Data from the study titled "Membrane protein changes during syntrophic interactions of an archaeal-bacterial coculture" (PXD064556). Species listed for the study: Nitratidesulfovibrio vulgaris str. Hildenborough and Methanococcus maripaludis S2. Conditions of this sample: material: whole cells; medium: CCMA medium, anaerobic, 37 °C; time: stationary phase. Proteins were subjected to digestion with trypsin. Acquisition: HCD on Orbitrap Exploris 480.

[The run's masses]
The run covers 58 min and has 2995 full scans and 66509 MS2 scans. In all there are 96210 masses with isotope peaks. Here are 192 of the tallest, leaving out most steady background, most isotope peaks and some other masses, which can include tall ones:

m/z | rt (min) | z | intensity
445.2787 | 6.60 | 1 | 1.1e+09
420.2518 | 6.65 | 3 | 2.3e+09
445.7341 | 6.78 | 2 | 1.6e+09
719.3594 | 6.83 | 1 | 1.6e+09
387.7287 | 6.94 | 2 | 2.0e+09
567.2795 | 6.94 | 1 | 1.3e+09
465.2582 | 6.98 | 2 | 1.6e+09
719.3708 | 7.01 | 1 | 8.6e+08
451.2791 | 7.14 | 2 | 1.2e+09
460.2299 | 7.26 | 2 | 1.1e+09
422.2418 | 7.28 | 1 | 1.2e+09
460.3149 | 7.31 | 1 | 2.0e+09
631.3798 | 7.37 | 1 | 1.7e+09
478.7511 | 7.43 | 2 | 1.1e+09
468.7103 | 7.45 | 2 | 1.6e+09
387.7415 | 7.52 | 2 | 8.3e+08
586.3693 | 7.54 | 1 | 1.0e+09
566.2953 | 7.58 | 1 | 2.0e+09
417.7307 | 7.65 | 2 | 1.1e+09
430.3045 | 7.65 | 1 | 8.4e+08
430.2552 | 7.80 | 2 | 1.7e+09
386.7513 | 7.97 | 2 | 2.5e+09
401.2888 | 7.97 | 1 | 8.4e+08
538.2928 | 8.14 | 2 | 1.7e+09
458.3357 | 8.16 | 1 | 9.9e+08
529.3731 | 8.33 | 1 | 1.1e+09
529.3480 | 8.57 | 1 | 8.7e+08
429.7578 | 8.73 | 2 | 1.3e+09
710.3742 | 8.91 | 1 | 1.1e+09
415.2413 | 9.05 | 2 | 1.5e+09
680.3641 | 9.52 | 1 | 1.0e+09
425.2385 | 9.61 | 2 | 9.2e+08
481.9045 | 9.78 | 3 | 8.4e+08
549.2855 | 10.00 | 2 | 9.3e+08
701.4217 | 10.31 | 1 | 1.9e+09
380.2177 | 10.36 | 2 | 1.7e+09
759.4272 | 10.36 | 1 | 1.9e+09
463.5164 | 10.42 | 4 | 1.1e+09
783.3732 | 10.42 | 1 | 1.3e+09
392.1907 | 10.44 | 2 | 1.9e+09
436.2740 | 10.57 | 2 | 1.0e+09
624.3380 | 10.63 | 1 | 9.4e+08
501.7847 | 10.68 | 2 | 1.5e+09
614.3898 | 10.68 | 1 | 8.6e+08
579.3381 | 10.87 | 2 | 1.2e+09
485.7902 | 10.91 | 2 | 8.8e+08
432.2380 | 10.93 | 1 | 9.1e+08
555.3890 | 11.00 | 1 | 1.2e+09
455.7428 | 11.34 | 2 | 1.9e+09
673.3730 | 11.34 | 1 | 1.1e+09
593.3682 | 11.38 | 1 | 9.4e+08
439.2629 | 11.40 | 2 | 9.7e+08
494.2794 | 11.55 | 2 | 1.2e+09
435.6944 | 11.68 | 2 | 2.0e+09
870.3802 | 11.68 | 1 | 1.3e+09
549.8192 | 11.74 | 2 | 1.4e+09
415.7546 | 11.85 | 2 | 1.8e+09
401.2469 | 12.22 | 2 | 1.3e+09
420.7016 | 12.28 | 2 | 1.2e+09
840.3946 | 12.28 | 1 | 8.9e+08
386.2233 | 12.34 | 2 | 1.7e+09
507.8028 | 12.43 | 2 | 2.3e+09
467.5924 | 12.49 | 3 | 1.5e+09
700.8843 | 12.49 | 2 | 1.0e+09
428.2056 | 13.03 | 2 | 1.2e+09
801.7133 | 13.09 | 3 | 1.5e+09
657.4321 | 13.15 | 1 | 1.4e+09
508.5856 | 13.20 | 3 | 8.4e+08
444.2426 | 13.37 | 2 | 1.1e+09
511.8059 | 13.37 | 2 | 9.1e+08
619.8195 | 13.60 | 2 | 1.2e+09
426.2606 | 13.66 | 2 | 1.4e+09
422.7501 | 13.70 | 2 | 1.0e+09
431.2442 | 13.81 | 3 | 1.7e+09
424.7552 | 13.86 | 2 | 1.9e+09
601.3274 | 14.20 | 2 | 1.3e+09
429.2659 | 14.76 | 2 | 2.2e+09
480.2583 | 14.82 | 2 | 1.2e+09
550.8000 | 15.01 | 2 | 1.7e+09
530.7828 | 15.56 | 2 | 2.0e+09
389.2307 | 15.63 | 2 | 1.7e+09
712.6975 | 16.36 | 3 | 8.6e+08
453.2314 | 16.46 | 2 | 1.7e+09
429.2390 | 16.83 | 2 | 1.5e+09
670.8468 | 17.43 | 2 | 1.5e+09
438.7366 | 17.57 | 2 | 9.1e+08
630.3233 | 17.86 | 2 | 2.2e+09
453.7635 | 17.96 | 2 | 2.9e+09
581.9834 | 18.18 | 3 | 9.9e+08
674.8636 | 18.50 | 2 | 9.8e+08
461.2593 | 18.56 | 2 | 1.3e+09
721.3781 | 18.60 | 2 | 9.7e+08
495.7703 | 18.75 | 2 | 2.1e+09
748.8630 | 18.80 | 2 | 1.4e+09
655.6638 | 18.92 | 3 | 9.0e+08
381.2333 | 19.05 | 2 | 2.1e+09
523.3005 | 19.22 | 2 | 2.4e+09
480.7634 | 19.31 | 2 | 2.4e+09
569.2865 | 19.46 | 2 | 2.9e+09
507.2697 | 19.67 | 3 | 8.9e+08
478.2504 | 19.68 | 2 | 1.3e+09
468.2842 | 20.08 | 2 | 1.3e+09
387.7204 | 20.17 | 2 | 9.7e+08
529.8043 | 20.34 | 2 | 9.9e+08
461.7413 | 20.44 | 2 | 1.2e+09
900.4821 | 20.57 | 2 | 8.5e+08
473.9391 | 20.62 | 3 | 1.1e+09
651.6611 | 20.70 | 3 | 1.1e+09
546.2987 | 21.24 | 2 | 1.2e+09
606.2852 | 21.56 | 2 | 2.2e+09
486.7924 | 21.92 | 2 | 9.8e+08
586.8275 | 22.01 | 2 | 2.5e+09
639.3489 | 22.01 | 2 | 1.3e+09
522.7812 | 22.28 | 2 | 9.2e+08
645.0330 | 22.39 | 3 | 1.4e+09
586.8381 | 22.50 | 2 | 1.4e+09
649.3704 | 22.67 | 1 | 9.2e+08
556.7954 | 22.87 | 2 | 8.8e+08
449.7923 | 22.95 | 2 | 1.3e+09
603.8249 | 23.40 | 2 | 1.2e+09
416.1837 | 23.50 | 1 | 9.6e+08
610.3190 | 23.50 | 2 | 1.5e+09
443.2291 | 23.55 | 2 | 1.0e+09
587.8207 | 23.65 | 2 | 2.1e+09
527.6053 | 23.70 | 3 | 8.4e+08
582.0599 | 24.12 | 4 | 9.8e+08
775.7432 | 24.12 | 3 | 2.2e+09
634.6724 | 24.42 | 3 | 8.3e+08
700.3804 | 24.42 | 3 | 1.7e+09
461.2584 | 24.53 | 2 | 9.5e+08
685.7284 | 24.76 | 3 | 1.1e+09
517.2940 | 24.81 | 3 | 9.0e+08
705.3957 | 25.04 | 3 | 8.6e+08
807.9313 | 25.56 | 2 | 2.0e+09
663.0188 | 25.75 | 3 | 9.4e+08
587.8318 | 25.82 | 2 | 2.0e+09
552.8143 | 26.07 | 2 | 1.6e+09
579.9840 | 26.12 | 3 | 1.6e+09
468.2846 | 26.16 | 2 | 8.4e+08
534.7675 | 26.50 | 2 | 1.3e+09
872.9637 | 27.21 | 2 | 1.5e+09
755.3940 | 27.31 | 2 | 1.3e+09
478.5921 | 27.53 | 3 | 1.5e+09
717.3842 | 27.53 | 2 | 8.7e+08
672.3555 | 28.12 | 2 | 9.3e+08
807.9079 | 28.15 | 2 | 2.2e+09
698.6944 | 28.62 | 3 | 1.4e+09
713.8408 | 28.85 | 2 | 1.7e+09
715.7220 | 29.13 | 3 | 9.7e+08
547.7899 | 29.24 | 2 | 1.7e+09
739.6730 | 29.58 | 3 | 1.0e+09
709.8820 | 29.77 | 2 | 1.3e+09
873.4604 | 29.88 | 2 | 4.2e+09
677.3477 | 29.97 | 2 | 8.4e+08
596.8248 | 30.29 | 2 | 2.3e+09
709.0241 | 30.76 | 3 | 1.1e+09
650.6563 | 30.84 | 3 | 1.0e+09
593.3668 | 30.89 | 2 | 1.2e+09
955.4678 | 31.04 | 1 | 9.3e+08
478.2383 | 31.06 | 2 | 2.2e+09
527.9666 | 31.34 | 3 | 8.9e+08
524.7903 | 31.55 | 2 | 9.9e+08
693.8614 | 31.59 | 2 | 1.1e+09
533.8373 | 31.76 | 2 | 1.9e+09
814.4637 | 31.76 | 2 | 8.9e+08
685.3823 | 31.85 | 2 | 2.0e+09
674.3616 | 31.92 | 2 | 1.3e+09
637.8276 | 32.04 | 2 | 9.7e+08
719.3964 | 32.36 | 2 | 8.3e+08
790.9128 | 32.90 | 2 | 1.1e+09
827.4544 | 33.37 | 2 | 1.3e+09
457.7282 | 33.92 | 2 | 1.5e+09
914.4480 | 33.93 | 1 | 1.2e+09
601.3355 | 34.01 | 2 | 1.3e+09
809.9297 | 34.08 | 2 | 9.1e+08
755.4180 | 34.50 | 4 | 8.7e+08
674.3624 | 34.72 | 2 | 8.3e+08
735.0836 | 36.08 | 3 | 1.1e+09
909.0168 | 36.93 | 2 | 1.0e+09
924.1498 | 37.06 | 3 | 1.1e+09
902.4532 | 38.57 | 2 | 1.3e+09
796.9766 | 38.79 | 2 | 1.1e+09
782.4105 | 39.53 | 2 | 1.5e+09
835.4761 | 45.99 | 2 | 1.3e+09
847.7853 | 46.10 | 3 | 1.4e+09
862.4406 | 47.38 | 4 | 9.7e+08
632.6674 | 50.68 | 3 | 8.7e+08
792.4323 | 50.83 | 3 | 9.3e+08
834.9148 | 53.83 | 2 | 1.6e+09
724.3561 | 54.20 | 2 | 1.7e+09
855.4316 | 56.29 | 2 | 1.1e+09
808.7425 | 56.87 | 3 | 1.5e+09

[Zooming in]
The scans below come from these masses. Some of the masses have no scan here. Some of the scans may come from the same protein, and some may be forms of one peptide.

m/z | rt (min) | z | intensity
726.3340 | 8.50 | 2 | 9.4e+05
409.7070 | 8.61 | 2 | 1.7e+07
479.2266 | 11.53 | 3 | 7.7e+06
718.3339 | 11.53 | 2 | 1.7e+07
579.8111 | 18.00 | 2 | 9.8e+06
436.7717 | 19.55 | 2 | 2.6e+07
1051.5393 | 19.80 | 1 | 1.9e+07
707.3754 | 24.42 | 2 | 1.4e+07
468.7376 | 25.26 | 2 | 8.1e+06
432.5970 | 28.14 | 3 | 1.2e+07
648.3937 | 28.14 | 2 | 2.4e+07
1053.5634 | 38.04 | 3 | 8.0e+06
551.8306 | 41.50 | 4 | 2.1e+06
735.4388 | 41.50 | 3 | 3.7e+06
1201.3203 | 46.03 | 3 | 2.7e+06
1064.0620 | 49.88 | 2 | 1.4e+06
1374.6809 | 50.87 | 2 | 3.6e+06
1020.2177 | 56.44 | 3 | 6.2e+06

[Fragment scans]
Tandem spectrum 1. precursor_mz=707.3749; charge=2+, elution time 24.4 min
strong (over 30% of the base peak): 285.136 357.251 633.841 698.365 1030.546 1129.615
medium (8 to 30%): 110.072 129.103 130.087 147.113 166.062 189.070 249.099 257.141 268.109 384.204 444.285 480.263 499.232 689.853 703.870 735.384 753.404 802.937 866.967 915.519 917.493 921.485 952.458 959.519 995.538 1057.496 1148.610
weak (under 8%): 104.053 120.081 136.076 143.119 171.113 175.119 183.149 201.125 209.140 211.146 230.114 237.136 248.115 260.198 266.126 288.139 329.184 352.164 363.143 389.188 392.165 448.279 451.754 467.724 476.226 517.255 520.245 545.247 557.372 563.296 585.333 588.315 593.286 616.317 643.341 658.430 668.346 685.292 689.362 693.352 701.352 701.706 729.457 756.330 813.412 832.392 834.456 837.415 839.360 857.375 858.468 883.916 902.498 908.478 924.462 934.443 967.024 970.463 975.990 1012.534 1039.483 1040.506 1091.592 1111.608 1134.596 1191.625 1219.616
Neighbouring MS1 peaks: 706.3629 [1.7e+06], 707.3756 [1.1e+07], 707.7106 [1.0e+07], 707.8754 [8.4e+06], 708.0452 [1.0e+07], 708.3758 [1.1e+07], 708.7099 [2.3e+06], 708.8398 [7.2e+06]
Top hit: FHVDGEATLSPLK
Confidence: 99%
Alternatives: none
From: DUF748 domain-containing protein (DVU_0961, Q72DG8, Nitratidesulfovibrio vulgaris)
Marked peaks: {"147.11": "y1", "260.20": "y2", "357.25": "y3", "444.29": "y4", "557.37": "y5", "729.46": "y7", "915.52": "y9", "1030.55": "y10", "1129.62": "y11", "633.84": "y12²⁺", "285.14": "b2", "384.20": "b3", "499.23": "b4", "685.29": "b6", "756.33": "b7", "857.38": "b8", "970.46": "b9", "1057.50": "b10", "129.10": "y1-H2O", "130.09": "y1-NH3", "1012.53": "y10-H2O", "1111.61": "y11-H2O", "952.46": "b9-H2O", "1039.48": "b10-H2O", "520.25": "b10-H2O²⁺", "257.14": "a2", "698.37": "parent-H2O²⁺", "183.15": "internal-PL-CO", "201.13": "internal-LS", "209.14": "internal-HV-CO", "211.15": "internal-PL", "237.14": "internal-HV", "352.16": "internal-HVD", "110.07": "imm H", "120.08": "imm F"}

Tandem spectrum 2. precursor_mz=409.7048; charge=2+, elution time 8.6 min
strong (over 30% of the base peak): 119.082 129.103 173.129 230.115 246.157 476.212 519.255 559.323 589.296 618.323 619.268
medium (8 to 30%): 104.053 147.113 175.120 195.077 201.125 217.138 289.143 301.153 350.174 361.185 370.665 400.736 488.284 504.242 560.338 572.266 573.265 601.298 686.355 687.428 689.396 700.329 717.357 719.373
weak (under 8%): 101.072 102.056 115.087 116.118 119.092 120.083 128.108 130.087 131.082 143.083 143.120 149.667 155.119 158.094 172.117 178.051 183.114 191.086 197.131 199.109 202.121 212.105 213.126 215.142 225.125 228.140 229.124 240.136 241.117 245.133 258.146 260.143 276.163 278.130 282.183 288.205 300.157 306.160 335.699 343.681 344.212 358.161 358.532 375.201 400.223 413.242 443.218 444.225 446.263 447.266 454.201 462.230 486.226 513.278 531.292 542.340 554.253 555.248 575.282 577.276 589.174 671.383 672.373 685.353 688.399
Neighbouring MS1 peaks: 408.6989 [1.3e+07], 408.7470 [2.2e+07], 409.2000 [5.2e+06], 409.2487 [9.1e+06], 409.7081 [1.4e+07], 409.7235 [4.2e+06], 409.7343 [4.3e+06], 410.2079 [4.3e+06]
Top hit: TQLDDAR
Confidence: 99%
Alternatives: none
From: DUF748 domain-containing protein (DVU_0961, Q72DG8, Nitratidesulfovibrio vulgaris)
Marked peaks: {"175.12": "y1", "246.16": "y2", "361.19": "y3", "476.21": "y4", "589.30": "y5", "717.36": "y6", "230.12": "b2", "158.09": "y1-NH3", "572.27": "y5-NH3", "700.33": "y6-NH3", "350.17": "y6-H2O²⁺", "212.11": "b2-H2O", "555.25": "b5-H2O", "202.12": "a2", "101.07": "imm Q"}

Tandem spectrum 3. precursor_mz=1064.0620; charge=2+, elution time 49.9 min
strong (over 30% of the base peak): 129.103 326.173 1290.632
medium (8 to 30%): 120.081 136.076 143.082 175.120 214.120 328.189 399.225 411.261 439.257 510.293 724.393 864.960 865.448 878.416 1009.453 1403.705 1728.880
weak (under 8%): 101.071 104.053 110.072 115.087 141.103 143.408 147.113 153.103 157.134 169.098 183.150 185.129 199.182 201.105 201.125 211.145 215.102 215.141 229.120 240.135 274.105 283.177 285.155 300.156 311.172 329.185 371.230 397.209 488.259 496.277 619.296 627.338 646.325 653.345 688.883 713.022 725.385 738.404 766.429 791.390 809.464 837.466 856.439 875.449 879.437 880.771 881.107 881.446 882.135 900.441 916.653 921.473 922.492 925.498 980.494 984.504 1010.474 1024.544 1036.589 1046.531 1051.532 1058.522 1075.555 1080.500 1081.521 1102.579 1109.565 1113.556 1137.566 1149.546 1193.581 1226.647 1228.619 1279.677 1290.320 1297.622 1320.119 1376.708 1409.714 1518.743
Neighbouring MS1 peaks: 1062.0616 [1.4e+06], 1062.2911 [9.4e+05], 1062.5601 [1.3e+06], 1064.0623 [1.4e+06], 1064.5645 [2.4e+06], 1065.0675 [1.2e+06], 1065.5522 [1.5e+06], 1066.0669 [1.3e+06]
Top hit: VDLAPLDIPLAMSTAMQAGGR
Confidence: 99%
Alternatives: none
From: DUF748 domain-containing protein (DVU_0961, Q72DG8, Nitratidesulfovibrio vulgaris)
Marked peaks: {"175.12": "y1", "488.26": "y5", "619.30": "y6", "791.39": "y8", "878.42": "y9", "1009.45": "y10", "1080.50": "y11", "1193.58": "y12", "1290.63": "y13", "1403.71": "y14", "1518.74": "y15", "1728.88": "y17", "215.10": "b2", "328.19": "b3", "399.23": "b4", "496.28": "b5", "724.39": "b7", "837.47": "b8", "856.44": "y17-NH3²⁺", "371.23": "a4", "300.16": "internal-DLA", "326.17": "internal-PLD", "397.21": "internal-DLAP", "439.26": "internal-PLDI", "101.07": "imm Q", "104.05": "imm M"}

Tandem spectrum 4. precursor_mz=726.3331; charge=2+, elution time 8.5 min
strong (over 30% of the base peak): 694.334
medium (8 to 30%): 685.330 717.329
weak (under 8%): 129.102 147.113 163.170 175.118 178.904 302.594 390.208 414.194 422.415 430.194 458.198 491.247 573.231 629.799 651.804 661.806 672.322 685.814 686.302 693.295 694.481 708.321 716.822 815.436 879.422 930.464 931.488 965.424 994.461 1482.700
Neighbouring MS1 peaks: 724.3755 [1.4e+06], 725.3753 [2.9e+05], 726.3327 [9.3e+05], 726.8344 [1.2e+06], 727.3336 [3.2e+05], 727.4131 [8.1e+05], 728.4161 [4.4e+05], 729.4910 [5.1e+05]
Top hit: ERGDDIQM[Oxidation]TASGR
Confidence: 99%
Alternatives: none
From: DUF748 domain-containing protein (DVU_0961, Q72DG8, Nitratidesulfovibrio vulgaris)
Marked peaks: {"175.12": "y1", "390.21": "y4", "879.42": "y8", "994.46": "y9", "661.81": "y12²⁺", "458.20": "b4", "573.23": "b5", "686.30": "b6", "815.44": "y8-CH4SO", "930.46": "y9-CH4SO", "694.33": "parent-CH4SO²⁺", "717.33": "parent-H2O²⁺"}

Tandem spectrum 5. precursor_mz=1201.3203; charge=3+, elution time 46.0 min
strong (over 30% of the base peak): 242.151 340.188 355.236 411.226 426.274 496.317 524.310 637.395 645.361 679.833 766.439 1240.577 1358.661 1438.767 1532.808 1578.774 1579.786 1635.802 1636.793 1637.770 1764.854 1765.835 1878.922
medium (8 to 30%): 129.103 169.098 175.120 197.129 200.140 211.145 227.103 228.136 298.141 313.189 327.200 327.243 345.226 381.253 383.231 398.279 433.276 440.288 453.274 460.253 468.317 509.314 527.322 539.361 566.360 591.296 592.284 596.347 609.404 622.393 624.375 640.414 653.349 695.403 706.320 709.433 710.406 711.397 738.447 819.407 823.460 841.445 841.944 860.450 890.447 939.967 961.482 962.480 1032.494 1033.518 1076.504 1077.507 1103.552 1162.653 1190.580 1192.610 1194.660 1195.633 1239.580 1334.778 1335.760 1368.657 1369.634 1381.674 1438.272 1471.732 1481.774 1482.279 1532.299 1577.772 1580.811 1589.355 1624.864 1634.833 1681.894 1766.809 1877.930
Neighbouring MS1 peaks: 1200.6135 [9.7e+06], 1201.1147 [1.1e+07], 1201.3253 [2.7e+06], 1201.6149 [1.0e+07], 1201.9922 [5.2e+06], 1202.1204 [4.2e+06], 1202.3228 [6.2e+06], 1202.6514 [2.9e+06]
Top hit: AAVLALTSPSVNLILGDDGLPLLPASAGDSQPDTGKK
Confidence: 90%
Alternatives: none
From: DUF748 domain-containing protein (DVU_0961, Q72DG8, Nitratidesulfovibrio vulgaris)
Marked peaks: {"433.28": "y4", "645.36": "y6", "860.45": "y8", "1032.49": "y10", "1103.55": "y11", "1190.58": "y12", "1358.66": "y14", "679.83": "y14²⁺", "1471.73": "y15", "1681.89": "y17", "841.45": "y17²⁺", "1438.27": "y29²⁺", "1481.77": "y30²⁺", "1532.30": "y31²⁺", "242.15": "b3", "355.24": "b4", "426.27": "b5", "539.36": "b6", "640.41": "b7", "129.10": "y1-H2O", "622.39": "b7-H2O", "709.43": "b8-H2O", "327.24": "a4", "398.28": "a5", "1195.63": "parent-NH3³⁺", "381.25": "internal-GLPL", "440.29": "internal-VNLI", "624.38": "internal-PSVNLI", "841.94": "y17²⁺ isotope", "1482.28": "y30²⁺ isotope"}
Likely interfering peptide: APELLLEGPLQYDAAIDMDVAR/2 at m/z 1200.62, with b2 169.10, y1 175.12, b3 298.14, y3 345.23, b4 411.23, y4 460.25, b5 524.31, y5 591.30, b6 637.40, y6 706.32, b7 766.44, y7 819.41, b8 823.46, y8 890.45, y9 961.48, y10 1076.50, y11 1239.58, y14 1577.77

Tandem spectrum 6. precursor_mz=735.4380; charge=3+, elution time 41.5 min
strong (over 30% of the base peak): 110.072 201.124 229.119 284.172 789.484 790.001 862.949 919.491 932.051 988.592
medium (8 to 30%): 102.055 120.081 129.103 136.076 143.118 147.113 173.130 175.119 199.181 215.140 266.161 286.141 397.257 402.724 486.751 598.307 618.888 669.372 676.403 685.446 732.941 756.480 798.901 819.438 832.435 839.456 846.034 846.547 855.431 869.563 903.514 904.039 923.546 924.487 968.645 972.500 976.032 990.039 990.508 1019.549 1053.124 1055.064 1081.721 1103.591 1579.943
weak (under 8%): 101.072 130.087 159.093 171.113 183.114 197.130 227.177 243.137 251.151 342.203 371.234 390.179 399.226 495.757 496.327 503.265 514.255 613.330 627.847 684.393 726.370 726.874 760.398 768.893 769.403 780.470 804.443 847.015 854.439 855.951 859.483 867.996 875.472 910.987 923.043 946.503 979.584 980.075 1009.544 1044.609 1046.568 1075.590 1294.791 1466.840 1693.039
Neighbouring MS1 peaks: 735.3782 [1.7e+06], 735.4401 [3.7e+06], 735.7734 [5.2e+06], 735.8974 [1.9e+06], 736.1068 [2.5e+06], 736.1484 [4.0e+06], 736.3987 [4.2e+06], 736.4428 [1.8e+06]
Top hit: VEIGDILLDRPQVFLVLHK
Confidence: 99%
Alternatives: none
From: DUF748 domain-containing protein (DVU_0961, Q72DG8, Nitratidesulfovibrio vulgaris)
Marked peaks: {"147.11": "y1", "284.17": "y2", "397.26": "y3", "496.33": "y4", "756.48": "y6", "618.89": "y10²⁺", "676.40": "y11²⁺", "732.94": "y12²⁺", "789.48": "y13²⁺", "846.03": "y14²⁺", "932.05": "y16²⁺", "988.59": "y17²⁺", "1053.12": "y18²⁺", "229.12": "b2", "342.20": "b3", "399.23": "b4", "514.26": "b5", "129.10": "y1-H2O", "130.09": "y1-NH3", "266.16": "y2-H2O", "923.04": "y16-H2O²⁺", "923.55": "y16-NH3²⁺", "979.58": "y17-H2O²⁺", "980.08": "y17-NH3²⁺", "1044.61": "y18-NH3²⁺", "201.12": "a2", "143.12": "internal-IG-CO", "171.11": "internal-IG", "199.18": "internal-IL-CO", "215.14": "internal-EI-CO", "227.18": "internal-IL", "243.14": "internal-EI", "251.15": "internal-LH", "286.14": "internal-IGD", "101.07": "imm Q", "102.06": "imm E", "110.07": "imm H", "120.08": "imm F"}

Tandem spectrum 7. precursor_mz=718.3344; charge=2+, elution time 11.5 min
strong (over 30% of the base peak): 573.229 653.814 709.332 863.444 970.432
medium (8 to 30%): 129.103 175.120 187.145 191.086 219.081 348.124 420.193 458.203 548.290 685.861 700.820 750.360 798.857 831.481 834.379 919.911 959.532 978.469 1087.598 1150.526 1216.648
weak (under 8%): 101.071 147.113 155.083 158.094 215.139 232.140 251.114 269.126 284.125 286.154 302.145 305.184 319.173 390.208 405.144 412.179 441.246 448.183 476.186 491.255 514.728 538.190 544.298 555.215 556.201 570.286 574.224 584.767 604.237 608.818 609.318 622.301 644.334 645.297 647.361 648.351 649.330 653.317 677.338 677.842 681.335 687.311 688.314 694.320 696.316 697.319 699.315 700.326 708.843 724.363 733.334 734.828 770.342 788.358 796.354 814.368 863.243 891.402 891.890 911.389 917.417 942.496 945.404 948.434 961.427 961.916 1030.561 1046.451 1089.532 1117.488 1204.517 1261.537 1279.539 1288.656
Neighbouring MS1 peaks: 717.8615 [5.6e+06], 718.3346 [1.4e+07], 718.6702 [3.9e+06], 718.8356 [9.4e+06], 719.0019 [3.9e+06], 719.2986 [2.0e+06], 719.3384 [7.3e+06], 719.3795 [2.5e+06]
Relative to scan 4, the neutral mass is about 16.00 Da lighter. Shared peaks include that scan's b4, b5, y1 and y4. Shifted by that mass, divided by the ion's charge: scan 4's y8 to 863.44, y9 to 978.47, y12²⁺ to 653.81.
Top hit: ERGDDIQMTASGR
Confidence: 99%
Alternatives: none
From: DUF748 domain-containing protein (DVU_0961, Q72DG8, Nitratidesulfovibrio vulgaris)
Marked peaks: {"175.12": "y1", "232.14": "y2", "319.17": "y3", "390.21": "y4", "491.26": "y5", "622.30": "y6", "750.36": "y7", "863.44": "y8", "978.47": "y9", "1150.53": "y11", "653.81": "y12²⁺", "286.15": "b2", "458.20": "b4", "573.23": "b5", "814.37": "b7", "945.40": "b8", "1046.45": "b9", "1117.49": "b10", "1204.52": "b11", "1261.54": "b12", "158.09": "y1-NH3", "302.15": "y3-NH3", "733.33": "y7-NH3", "961.43": "y9-NH3", "645.30": "y12-NH3²⁺", "269.13": "b2-NH3", "555.22": "b5-H2O", "556.20": "b5-NH3", "796.35": "b7-H2O", "514.73": "b9-H2O²⁺", "917.42": "a8", "709.33": "parent-H2O²⁺", "101.07": "imm Q"}

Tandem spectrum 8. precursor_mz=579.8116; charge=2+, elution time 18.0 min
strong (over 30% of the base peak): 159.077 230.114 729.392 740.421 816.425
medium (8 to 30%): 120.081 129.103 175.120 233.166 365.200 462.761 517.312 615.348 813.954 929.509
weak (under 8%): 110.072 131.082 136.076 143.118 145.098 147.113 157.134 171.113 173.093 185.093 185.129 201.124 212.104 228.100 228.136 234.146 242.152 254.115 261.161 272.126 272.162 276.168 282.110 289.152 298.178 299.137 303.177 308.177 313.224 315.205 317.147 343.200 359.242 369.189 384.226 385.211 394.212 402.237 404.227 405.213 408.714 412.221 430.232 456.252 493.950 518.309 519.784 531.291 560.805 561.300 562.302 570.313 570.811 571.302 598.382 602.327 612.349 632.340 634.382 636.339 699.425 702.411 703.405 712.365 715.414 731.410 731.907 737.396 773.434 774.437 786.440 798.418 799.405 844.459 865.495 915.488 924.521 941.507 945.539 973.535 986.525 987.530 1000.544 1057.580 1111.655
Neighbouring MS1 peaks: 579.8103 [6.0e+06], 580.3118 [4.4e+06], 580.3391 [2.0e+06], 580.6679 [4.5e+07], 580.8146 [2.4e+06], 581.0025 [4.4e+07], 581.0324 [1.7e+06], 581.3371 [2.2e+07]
Top hit: TGALSPDLTQR
Confidence: 99%
Alternatives: none
From: DUF748 domain-containing protein (DVU_0961, Q72DG8, Nitratidesulfovibrio vulgaris)
Marked peaks: {"175.12": "y1", "303.18": "y2", "404.23": "y3", "517.31": "y4", "632.34": "y5", "729.39": "y6", "365.20": "y6²⁺", "816.43": "y7", "408.71": "y7²⁺", "929.51": "y8", "1000.54": "y9", "159.08": "b2", "230.11": "b3", "343.20": "b4", "430.23": "b5", "712.37": "y6-NH3", "798.42": "y7-H2O", "799.41": "y7-NH3", "456.25": "y8-H2O²⁺", "212.10": "b3-H2O", "412.22": "b5-H2O", "131.08": "a2", "315.21": "a4", "402.24": "a5", "570.81": "parent-H2O²⁺", "571.30": "parent-NH3²⁺", "157.13": "internal-AL-CO", "185.09": "internal-SP", "185.13": "internal-AL", "201.12": "internal-LS", "242.15": "internal-GAL", "272.16": "internal-ALS", "298.18": "internal-LSP"}

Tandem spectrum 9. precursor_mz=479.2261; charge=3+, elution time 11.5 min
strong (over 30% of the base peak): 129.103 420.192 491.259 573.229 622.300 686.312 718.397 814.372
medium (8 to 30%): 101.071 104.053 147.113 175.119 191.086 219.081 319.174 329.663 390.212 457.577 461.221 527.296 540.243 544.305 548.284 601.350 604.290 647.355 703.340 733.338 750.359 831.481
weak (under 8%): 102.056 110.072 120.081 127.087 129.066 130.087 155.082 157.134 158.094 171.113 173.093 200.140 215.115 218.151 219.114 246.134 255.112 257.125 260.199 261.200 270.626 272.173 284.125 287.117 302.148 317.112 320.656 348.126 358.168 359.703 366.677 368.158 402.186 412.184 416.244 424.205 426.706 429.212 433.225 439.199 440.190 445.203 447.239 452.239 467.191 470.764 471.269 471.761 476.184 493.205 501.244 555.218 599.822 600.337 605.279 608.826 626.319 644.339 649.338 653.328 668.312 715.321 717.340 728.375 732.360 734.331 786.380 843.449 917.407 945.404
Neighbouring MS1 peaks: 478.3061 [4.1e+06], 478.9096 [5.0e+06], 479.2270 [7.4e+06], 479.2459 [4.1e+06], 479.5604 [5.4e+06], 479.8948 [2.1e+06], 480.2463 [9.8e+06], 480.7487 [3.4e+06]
The same neutral mass as scan 7, in a different charge state and at about the same time. Recurring here: that scan's b5, b7, y1, y3, y4, y5, y6 and y7.
Top hit: ERGDDIQMTASGR
Confidence: 99%
Alternatives: none
From: DUF748 domain-containing protein (DVU_0961, Q72DG8, Nitratidesulfovibrio vulgaris)
Marked peaks: {"175.12": "y1", "319.17": "y3", "390.21": "y4", "491.26": "y5", "246.13": "y5²⁺", "622.30": "y6", "750.36": "y7", "573.23": "b5", "287.12": "b5²⁺", "686.31": "b6", "814.37": "b7", "158.09": "y1-NH3", "215.12": "y2-NH3", "302.15": "y3-NH3", "604.29": "y6-H2O", "605.28": "y6-NH3", "733.34": "y7-NH3", "366.68": "y7-H2O²⁺", "440.19": "b4-H2O", "555.22": "b5-H2O", "102.06": "a1", "786.38": "a7", "155.08": "internal-TA-H2O", "173.09": "internal-TA", "101.07": "imm Q", "104.05": "imm M"}

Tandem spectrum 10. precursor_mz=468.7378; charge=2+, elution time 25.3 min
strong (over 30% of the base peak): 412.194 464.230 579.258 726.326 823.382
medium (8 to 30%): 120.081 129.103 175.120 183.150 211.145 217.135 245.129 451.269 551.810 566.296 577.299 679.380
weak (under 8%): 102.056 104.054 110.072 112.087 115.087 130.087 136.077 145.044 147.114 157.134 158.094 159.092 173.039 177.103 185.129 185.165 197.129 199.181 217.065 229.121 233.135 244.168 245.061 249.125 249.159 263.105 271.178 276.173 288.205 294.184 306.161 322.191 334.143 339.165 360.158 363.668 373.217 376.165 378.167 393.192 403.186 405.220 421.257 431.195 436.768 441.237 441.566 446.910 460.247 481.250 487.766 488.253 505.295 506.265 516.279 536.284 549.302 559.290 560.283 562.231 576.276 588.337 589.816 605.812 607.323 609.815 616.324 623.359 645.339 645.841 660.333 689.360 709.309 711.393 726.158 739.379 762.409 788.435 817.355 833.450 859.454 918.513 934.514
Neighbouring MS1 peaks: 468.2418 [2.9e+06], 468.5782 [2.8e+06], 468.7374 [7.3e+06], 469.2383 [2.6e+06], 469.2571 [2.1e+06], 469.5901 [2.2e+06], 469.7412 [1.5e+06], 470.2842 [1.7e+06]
Top hit: LPFDASMR
Confidence: 99%
Alternatives: none
From: DUF748 domain-containing protein (DVU_0961, Q72DG8, Nitratidesulfovibrio vulgaris)
Marked peaks: {"175.12": "y1", "306.16": "y2", "393.19": "y3", "464.23": "y4", "579.26": "y5", "726.33": "y6", "363.67": "y6²⁺", "823.38": "y7", "412.19": "y7²⁺", "211.15": "b2", "158.09": "y1-NH3", "376.17": "y3-NH3", "562.23": "y5-NH3", "403.19": "y7-H2O²⁺", "183.15": "a2", "217.14": "internal-PF-CO", "245.13": "internal-PF", "263.11": "internal-FD", "334.14": "internal-FDA", "360.16": "internal-PFD", "431.20": "internal-PFDA", "104.05": "imm M", "112.09": "imm R-NH3", "120.08": "imm F"}

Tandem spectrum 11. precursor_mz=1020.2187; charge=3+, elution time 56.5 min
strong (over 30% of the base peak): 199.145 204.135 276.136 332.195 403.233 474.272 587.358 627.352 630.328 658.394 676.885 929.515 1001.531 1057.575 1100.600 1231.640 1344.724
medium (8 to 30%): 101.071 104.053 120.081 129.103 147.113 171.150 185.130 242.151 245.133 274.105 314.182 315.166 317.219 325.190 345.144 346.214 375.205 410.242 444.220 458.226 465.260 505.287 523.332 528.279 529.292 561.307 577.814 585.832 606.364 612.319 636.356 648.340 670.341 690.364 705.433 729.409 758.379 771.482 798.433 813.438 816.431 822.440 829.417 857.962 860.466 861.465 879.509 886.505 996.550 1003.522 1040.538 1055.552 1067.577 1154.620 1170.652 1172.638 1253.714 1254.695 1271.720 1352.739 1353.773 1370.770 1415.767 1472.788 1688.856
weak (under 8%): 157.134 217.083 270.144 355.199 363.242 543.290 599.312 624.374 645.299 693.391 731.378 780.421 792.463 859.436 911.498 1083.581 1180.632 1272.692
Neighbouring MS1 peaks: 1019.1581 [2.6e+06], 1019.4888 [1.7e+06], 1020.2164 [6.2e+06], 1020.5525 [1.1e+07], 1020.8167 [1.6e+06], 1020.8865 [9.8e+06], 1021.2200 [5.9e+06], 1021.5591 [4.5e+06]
Top hit: VVFQSSPALQLTVSEGALMVDDLALAAQGK
Confidence: 99%
Alternatives: none
From: DUF748 domain-containing protein (DVU_0961, Q72DG8, Nitratidesulfovibrio vulgaris)
Marked peaks: {"147.11": "y1", "204.14": "y2", "332.20": "y3", "403.23": "y4", "587.36": "y6", "658.39": "y7", "771.48": "y8", "886.51": "y9", "1001.53": "y10", "1100.60": "y11", "1231.64": "y12", "1344.72": "y13", "1415.77": "y14", "1472.79": "y15", "1688.86": "y17", "199.15": "b2", "346.21": "b3", "474.27": "b4", "561.31": "b5", "648.34": "b6", "816.43": "b8", "929.52": "b9", "1057.58": "b10", "1170.65": "b11", "1370.77": "b13", "129.10": "y1-H2O", "314.18": "y3-H2O", "315.17": "y3-NH3", "1083.58": "y11-NH3", "543.29": "b5-H2O", "630.33": "b6-H2O", "911.50": "b9-H2O", "1040.54": "b10-NH3", "171.15": "a2", "157.13": "internal-AL-CO", "185.13": "internal-AL", "217.08": "internal-SE", "242.15": "internal-LQ", "245.13": "internal-LM", "274.11": "internal-SEG", "276.14": "internal-FQ", "345.14": "internal-SEGA", "375.21": "internal-VFQ", "410.24": "internal-PALQ", "624.37": "internal-PALQLT", "101.07": "imm Q", "104.05": "imm M", "120.08": "imm F"}

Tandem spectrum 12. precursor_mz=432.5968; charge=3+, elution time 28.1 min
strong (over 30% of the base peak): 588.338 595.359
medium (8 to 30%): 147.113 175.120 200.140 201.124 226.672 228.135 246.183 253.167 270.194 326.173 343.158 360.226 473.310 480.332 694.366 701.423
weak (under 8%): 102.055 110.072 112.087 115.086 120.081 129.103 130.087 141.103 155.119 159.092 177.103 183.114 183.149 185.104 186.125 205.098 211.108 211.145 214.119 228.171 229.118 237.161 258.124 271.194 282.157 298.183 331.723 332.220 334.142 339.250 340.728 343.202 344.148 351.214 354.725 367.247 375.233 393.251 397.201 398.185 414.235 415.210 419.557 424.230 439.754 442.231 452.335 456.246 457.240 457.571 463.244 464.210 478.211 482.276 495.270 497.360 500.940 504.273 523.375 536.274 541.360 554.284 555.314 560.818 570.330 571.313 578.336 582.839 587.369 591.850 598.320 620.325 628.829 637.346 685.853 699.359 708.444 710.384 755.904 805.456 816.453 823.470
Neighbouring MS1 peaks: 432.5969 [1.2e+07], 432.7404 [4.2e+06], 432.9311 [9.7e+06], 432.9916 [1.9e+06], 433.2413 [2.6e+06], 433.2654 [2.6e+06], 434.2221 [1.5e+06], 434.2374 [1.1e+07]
Top hit: IRPLDLDLNVK
Confidence: 99%
Alternatives: none
From: DUF748 domain-containing protein (DVU_0961, Q72DG8, Nitratidesulfovibrio vulgaris)
Marked peaks: {"147.11": "y1", "246.18": "y2", "360.23": "y3", "473.31": "y4", "237.16": "y4²⁺", "588.34": "y5", "701.42": "y6", "351.21": "y6²⁺", "816.45": "y7", "591.85": "y10²⁺", "270.19": "b2", "367.25": "b3", "480.33": "b4", "595.36": "b5", "298.18": "b5²⁺", "708.44": "b6", "354.73": "b6²⁺", "823.47": "b7", "129.10": "y1-H2O", "130.09": "y1-NH3", "228.17": "y2-H2O", "343.20": "y3-NH3", "570.33": "y5-H2O", "571.31": "y5-NH3", "582.84": "y10-H2O²⁺", "253.17": "b2-NH3", "175.12": "b3-H2O²⁺", "578.34": "b5-NH3", "805.46": "b7-H2O", "339.25": "a3", "452.34": "a4", "183.15": "internal-PL-CO", "186.13": "internal-NV-CO", "200.14": "internal-LN-CO", "201.12": "internal-LD-CO", "211.15": "internal-PL", "214.12": "internal-NV", "228.14": "internal-LN", "229.12": "internal-LD", "326.17": "internal-PLD", "344.15": "internal-DLD", "442.23": "internal-DLNV", "456.25": "internal-LDLN", "482.28": "internal-RPLD", "554.28": "internal-PLDLD", "112.09": "imm R-NH3"}

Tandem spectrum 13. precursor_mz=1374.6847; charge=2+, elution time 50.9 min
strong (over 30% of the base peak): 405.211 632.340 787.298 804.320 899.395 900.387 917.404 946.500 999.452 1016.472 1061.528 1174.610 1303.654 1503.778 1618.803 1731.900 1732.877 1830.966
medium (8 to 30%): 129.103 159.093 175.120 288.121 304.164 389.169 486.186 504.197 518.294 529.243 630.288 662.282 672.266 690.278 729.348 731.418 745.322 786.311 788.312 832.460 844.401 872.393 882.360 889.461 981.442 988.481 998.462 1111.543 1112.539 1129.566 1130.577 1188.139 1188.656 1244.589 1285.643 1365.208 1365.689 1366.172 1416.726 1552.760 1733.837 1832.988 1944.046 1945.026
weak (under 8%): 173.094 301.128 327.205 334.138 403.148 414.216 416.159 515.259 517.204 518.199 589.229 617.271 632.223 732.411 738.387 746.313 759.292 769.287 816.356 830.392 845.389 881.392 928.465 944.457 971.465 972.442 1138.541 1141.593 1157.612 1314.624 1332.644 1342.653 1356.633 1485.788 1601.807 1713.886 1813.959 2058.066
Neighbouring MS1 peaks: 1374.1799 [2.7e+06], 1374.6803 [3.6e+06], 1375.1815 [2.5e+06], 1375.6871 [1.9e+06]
Top hit: TADTDWNLVLDSLELDGGTVNITER as its M+1 isotope
Confidence: 99%
Alternatives: none
From: DUF748 domain-containing protein (DVU_0961, Q72DG8, Nitratidesulfovibrio vulgaris)
Marked peaks: {"175.12": "y1", "304.16": "y2", "405.21": "y3", "518.29": "y4", "632.34": "y5", "731.42": "y6", "832.46": "y7", "946.50": "y9", "1061.53": "y10", "1174.61": "y11", "1303.65": "y12", "1416.73": "y13", "1503.78": "y14", "1618.80": "y15", "1731.90": "y16", "1830.97": "y17", "1944.05": "y18", "2058.07": "y19", "173.09": "b2", "288.12": "b3", "389.17": "b4", "504.20": "b5", "690.28": "b6", "804.32": "b7", "917.40": "b8", "1016.47": "b9", "1129.57": "b10", "1244.59": "b11", "1285.64": "y12-H2O", "1713.89": "y16-H2O", "486.19": "b5-H2O", "672.27": "b6-H2O", "786.31": "b7-H2O", "787.30": "b7-NH3", "899.40": "b8-H2O", "900.39": "b8-NH3", "998.46": "b9-H2O", "999.45": "b9-NH3", "1111.54": "b10-H2O", "1112.54": "b10-NH3", "662.28": "a6", "988.48": "a9", "327.21": "internal-NLV", "403.15": "internal-ADTD", "414.22": "internal-WNL", "416.16": "internal-DWN", "517.20": "internal-TDWN", "529.24": "internal-DWNL", "159.09": "imm W", "1130.58": "b10 isotope"}

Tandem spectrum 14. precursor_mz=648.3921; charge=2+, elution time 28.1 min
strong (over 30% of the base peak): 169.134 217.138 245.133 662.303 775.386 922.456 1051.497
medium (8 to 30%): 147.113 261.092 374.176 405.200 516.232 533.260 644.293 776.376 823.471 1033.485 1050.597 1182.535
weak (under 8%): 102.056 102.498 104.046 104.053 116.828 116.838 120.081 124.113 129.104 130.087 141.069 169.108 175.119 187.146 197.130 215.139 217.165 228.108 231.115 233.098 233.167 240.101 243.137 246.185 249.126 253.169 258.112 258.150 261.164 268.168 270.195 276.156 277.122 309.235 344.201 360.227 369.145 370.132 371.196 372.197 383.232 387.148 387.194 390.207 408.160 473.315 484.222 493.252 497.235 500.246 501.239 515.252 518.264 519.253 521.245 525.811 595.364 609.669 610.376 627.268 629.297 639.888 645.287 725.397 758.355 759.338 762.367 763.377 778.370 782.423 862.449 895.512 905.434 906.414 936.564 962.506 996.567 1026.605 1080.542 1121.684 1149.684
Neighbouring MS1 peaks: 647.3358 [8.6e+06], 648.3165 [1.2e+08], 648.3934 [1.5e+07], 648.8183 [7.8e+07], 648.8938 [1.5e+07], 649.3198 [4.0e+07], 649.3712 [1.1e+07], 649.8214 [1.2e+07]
Same neutral mass as scan 12, in a different charge state and at about the same time. Shared peaks include scan 12's b2, b5, b7, y1, y2, y3 and y4.
Top hit: IRPLDLDLNVK
Confidence: 90%
Alternatives: none
From: DUF748 domain-containing protein (DVU_0961, Q72DG8, Nitratidesulfovibrio vulgaris)
Marked peaks: {"147.11": "y1", "246.19": "y2", "360.23": "y3", "473.32": "y4", "1026.61": "y9", "270.20": "b2", "595.36": "b5", "823.47": "b7", "936.56": "b8", "1050.60": "b9", "525.81": "b9²⁺", "1149.68": "b10", "129.10": "y1-H2O", "130.09": "y1-NH3", "253.17": "b2-NH3", "1121.68": "a10", "639.89": "parent-NH3²⁺"}
Likely interfering peptide: LMEFIEQEEK/2 at m/z 648.32, with b2 245.13, y2 276.16, b3 374.18, y3 405.20, b4 521.25, y4 533.26, y5 662.30, b6 763.38, y7 922.46

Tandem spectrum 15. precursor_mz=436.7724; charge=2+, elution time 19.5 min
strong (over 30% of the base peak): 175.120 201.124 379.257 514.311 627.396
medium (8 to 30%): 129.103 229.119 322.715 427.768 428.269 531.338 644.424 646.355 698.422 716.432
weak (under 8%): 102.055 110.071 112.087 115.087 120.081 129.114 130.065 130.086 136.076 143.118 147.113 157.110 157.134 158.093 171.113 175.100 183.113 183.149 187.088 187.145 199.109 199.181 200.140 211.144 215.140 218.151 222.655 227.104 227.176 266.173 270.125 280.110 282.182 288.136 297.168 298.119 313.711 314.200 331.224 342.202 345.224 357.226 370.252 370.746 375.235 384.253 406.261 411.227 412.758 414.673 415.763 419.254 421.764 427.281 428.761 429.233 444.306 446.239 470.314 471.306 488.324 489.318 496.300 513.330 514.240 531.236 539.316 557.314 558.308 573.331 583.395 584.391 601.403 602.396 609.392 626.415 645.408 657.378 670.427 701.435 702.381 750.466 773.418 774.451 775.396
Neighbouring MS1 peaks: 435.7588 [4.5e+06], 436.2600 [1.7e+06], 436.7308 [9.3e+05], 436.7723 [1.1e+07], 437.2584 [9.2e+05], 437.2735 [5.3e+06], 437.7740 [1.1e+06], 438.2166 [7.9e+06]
Top hit: DLISLRR
Confidence: 99%
Alternatives: none
From: DUF748 domain-containing protein (DVU_0961, Q72DG8, Nitratidesulfovibrio vulgaris)
Marked peaks: {"175.12": "y1", "331.22": "y2", "444.31": "y3", "531.34": "y4", "266.17": "y4²⁺", "644.42": "y5", "322.72": "y5²⁺", "379.26": "y6²⁺", "229.12": "b2", "342.20": "b3", "429.23": "b4", "698.42": "b6", "157.11": "y1-H2O", "158.09": "y1-NH3", "427.28": "y3-NH3", "513.33": "y4-H2O", "514.31": "y4-NH3", "626.42": "y5-H2O", "627.40": "y5-NH3", "313.71": "y5-H2O²⁺", "314.20": "y5-NH3²⁺", "370.25": "y6-H2O²⁺", "370.75": "y6-NH3²⁺", "411.23": "b4-H2O", "201.12": "a2", "670.43": "a6", "427.77": "parent-H2O²⁺", "199.18": "internal-LI-CO", "227.18": "internal-LI", "357.23": "internal-SLR", "112.09": "imm R-NH3", "129.11": "imm R"}

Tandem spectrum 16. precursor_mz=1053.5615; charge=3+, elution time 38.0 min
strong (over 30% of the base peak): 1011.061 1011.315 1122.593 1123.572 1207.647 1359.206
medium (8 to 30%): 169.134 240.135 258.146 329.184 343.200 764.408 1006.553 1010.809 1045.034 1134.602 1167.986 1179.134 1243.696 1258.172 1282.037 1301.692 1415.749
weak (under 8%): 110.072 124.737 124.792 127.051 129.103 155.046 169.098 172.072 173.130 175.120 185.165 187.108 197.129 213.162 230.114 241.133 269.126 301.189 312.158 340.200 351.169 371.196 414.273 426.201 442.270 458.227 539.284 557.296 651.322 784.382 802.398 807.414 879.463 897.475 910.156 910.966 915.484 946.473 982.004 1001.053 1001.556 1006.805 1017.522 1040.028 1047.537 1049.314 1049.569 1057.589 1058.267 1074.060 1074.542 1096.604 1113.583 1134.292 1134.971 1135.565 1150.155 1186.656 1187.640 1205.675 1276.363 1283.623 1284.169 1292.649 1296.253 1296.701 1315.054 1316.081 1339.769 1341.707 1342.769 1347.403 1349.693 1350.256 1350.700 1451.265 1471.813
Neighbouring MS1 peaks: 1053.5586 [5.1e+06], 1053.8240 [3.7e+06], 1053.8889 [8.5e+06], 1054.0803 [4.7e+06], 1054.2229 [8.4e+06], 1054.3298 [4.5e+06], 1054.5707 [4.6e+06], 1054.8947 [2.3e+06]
Top hit: VSAAIDSTGLPLAAARPFAGGTPASDIAGSFGGR
Confidence: 90%
Alternatives: none
From: DUF748 domain-containing protein (DVU_0961, Q72DG8, Nitratidesulfovibrio vulgaris)
Marked peaks: {"175.12": "y1", "651.32": "y7", "764.41": "y8", "784.38": "y17²⁺", "910.97": "y19²⁺", "946.47": "y20²⁺", "982.00": "y21²⁺", "1017.52": "y22²⁺", "1074.06": "y23²⁺", "1122.59": "y24²⁺", "1179.13": "y25²⁺", "1207.65": "y26²⁺", "1258.17": "y27²⁺", "1301.69": "y28²⁺", "1359.21": "y29²⁺", "1415.75": "y30²⁺", "1451.27": "y31²⁺", "187.11": "b2", "258.15": "b3", "329.18": "b4", "442.27": "b5", "557.30": "b6", "802.40": "b9", "915.48": "b10", "1113.58": "y24-H2O²⁺", "1292.65": "y28-H2O²⁺", "1350.70": "y29-NH3²⁺", "169.10": "b2-H2O", "240.14": "b3-H2O", "539.28": "b6-H2O", "897.48": "b10-H2O", "301.19": "a4", "414.27": "a5", "1047.54": "parent-H2O³⁺", "230.11": "internal-SAA", "343.20": "internal-SAAI", "371.20": "internal-AAID"}

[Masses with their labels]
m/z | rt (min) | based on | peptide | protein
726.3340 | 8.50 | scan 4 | ERGDDIQM[Oxidation]TASGR | DUF748 domain-containing protein (Q72DG8)
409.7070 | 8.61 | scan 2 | TQLDDAR | DUF748 domain-containing protein (Q72DG8)
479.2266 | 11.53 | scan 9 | ERGDDIQMTASGR | DUF748 domain-containing protein (Q72DG8)
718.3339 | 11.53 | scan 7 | ERGDDIQMTASGR | DUF748 domain-containing protein (Q72DG8)
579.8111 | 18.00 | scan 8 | TGALSPDLTQR | DUF748 domain-containing protein (Q72DG8)
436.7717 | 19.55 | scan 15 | DLISLRR | DUF748 domain-containing protein (Q72DG8)
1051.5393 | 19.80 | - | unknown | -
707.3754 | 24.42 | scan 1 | FHVDGEATLSPLK | DUF748 domain-containing protein (Q72DG8)
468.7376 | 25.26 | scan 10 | LPFDASMR | DUF748 domain-containing protein (Q72DG8)
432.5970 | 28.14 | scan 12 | IRPLDLDLNVK | DUF748 domain-containing protein (Q72DG8)
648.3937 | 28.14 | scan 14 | IRPLDLDLNVK | DUF748 domain-containing protein (Q72DG8)
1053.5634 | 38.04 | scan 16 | VSAAIDSTGLPLAAARPFAGGTPASDIAGSFGGR | DUF748 domain-containing protein (Q72DG8)
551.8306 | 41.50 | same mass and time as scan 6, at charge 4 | VEIGDILLDRPQVFLVLHK | DUF748 domain-containing protein (Q72DG8)
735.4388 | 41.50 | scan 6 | VEIGDILLDRPQVFLVLHK | DUF748 domain-containing protein (Q72DG8)
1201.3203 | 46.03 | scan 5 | AAVLALTSPSVNLILGDDGLPLLPASAGDSQPDTGKK | DUF748 domain-containing protein (Q72DG8)
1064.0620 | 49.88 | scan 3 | VDLAPLDIPLAMSTAMQAGGR | DUF748 domain-containing protein (Q72DG8)
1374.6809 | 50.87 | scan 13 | TADTDWNLVLDSLELDGGTVNITER as its M+1 isotope | DUF748 domain-containing protein (Q72DG8)
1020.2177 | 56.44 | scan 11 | VVFQSSPALQLTVSEGALMVDDLALAAQGK | DUF748 domain-containing protein (Q72DG8)

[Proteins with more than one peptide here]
- Scans 1, 2, 3, 4, 5, 6, 7, 8, 9, 10, 11, 12, 13, 14, 15 and 16: 13 peptides of DUF748 domain-containing protein (DVU_0961, Q72DG8, Nitratidesulfovibrio vulgaris). These scans cover residues 503-549, 552-581, 607-643, 680-704, 720-738, 753-763, 767-787, 798-817, 826-832 and 847-865 of its 1354 residues.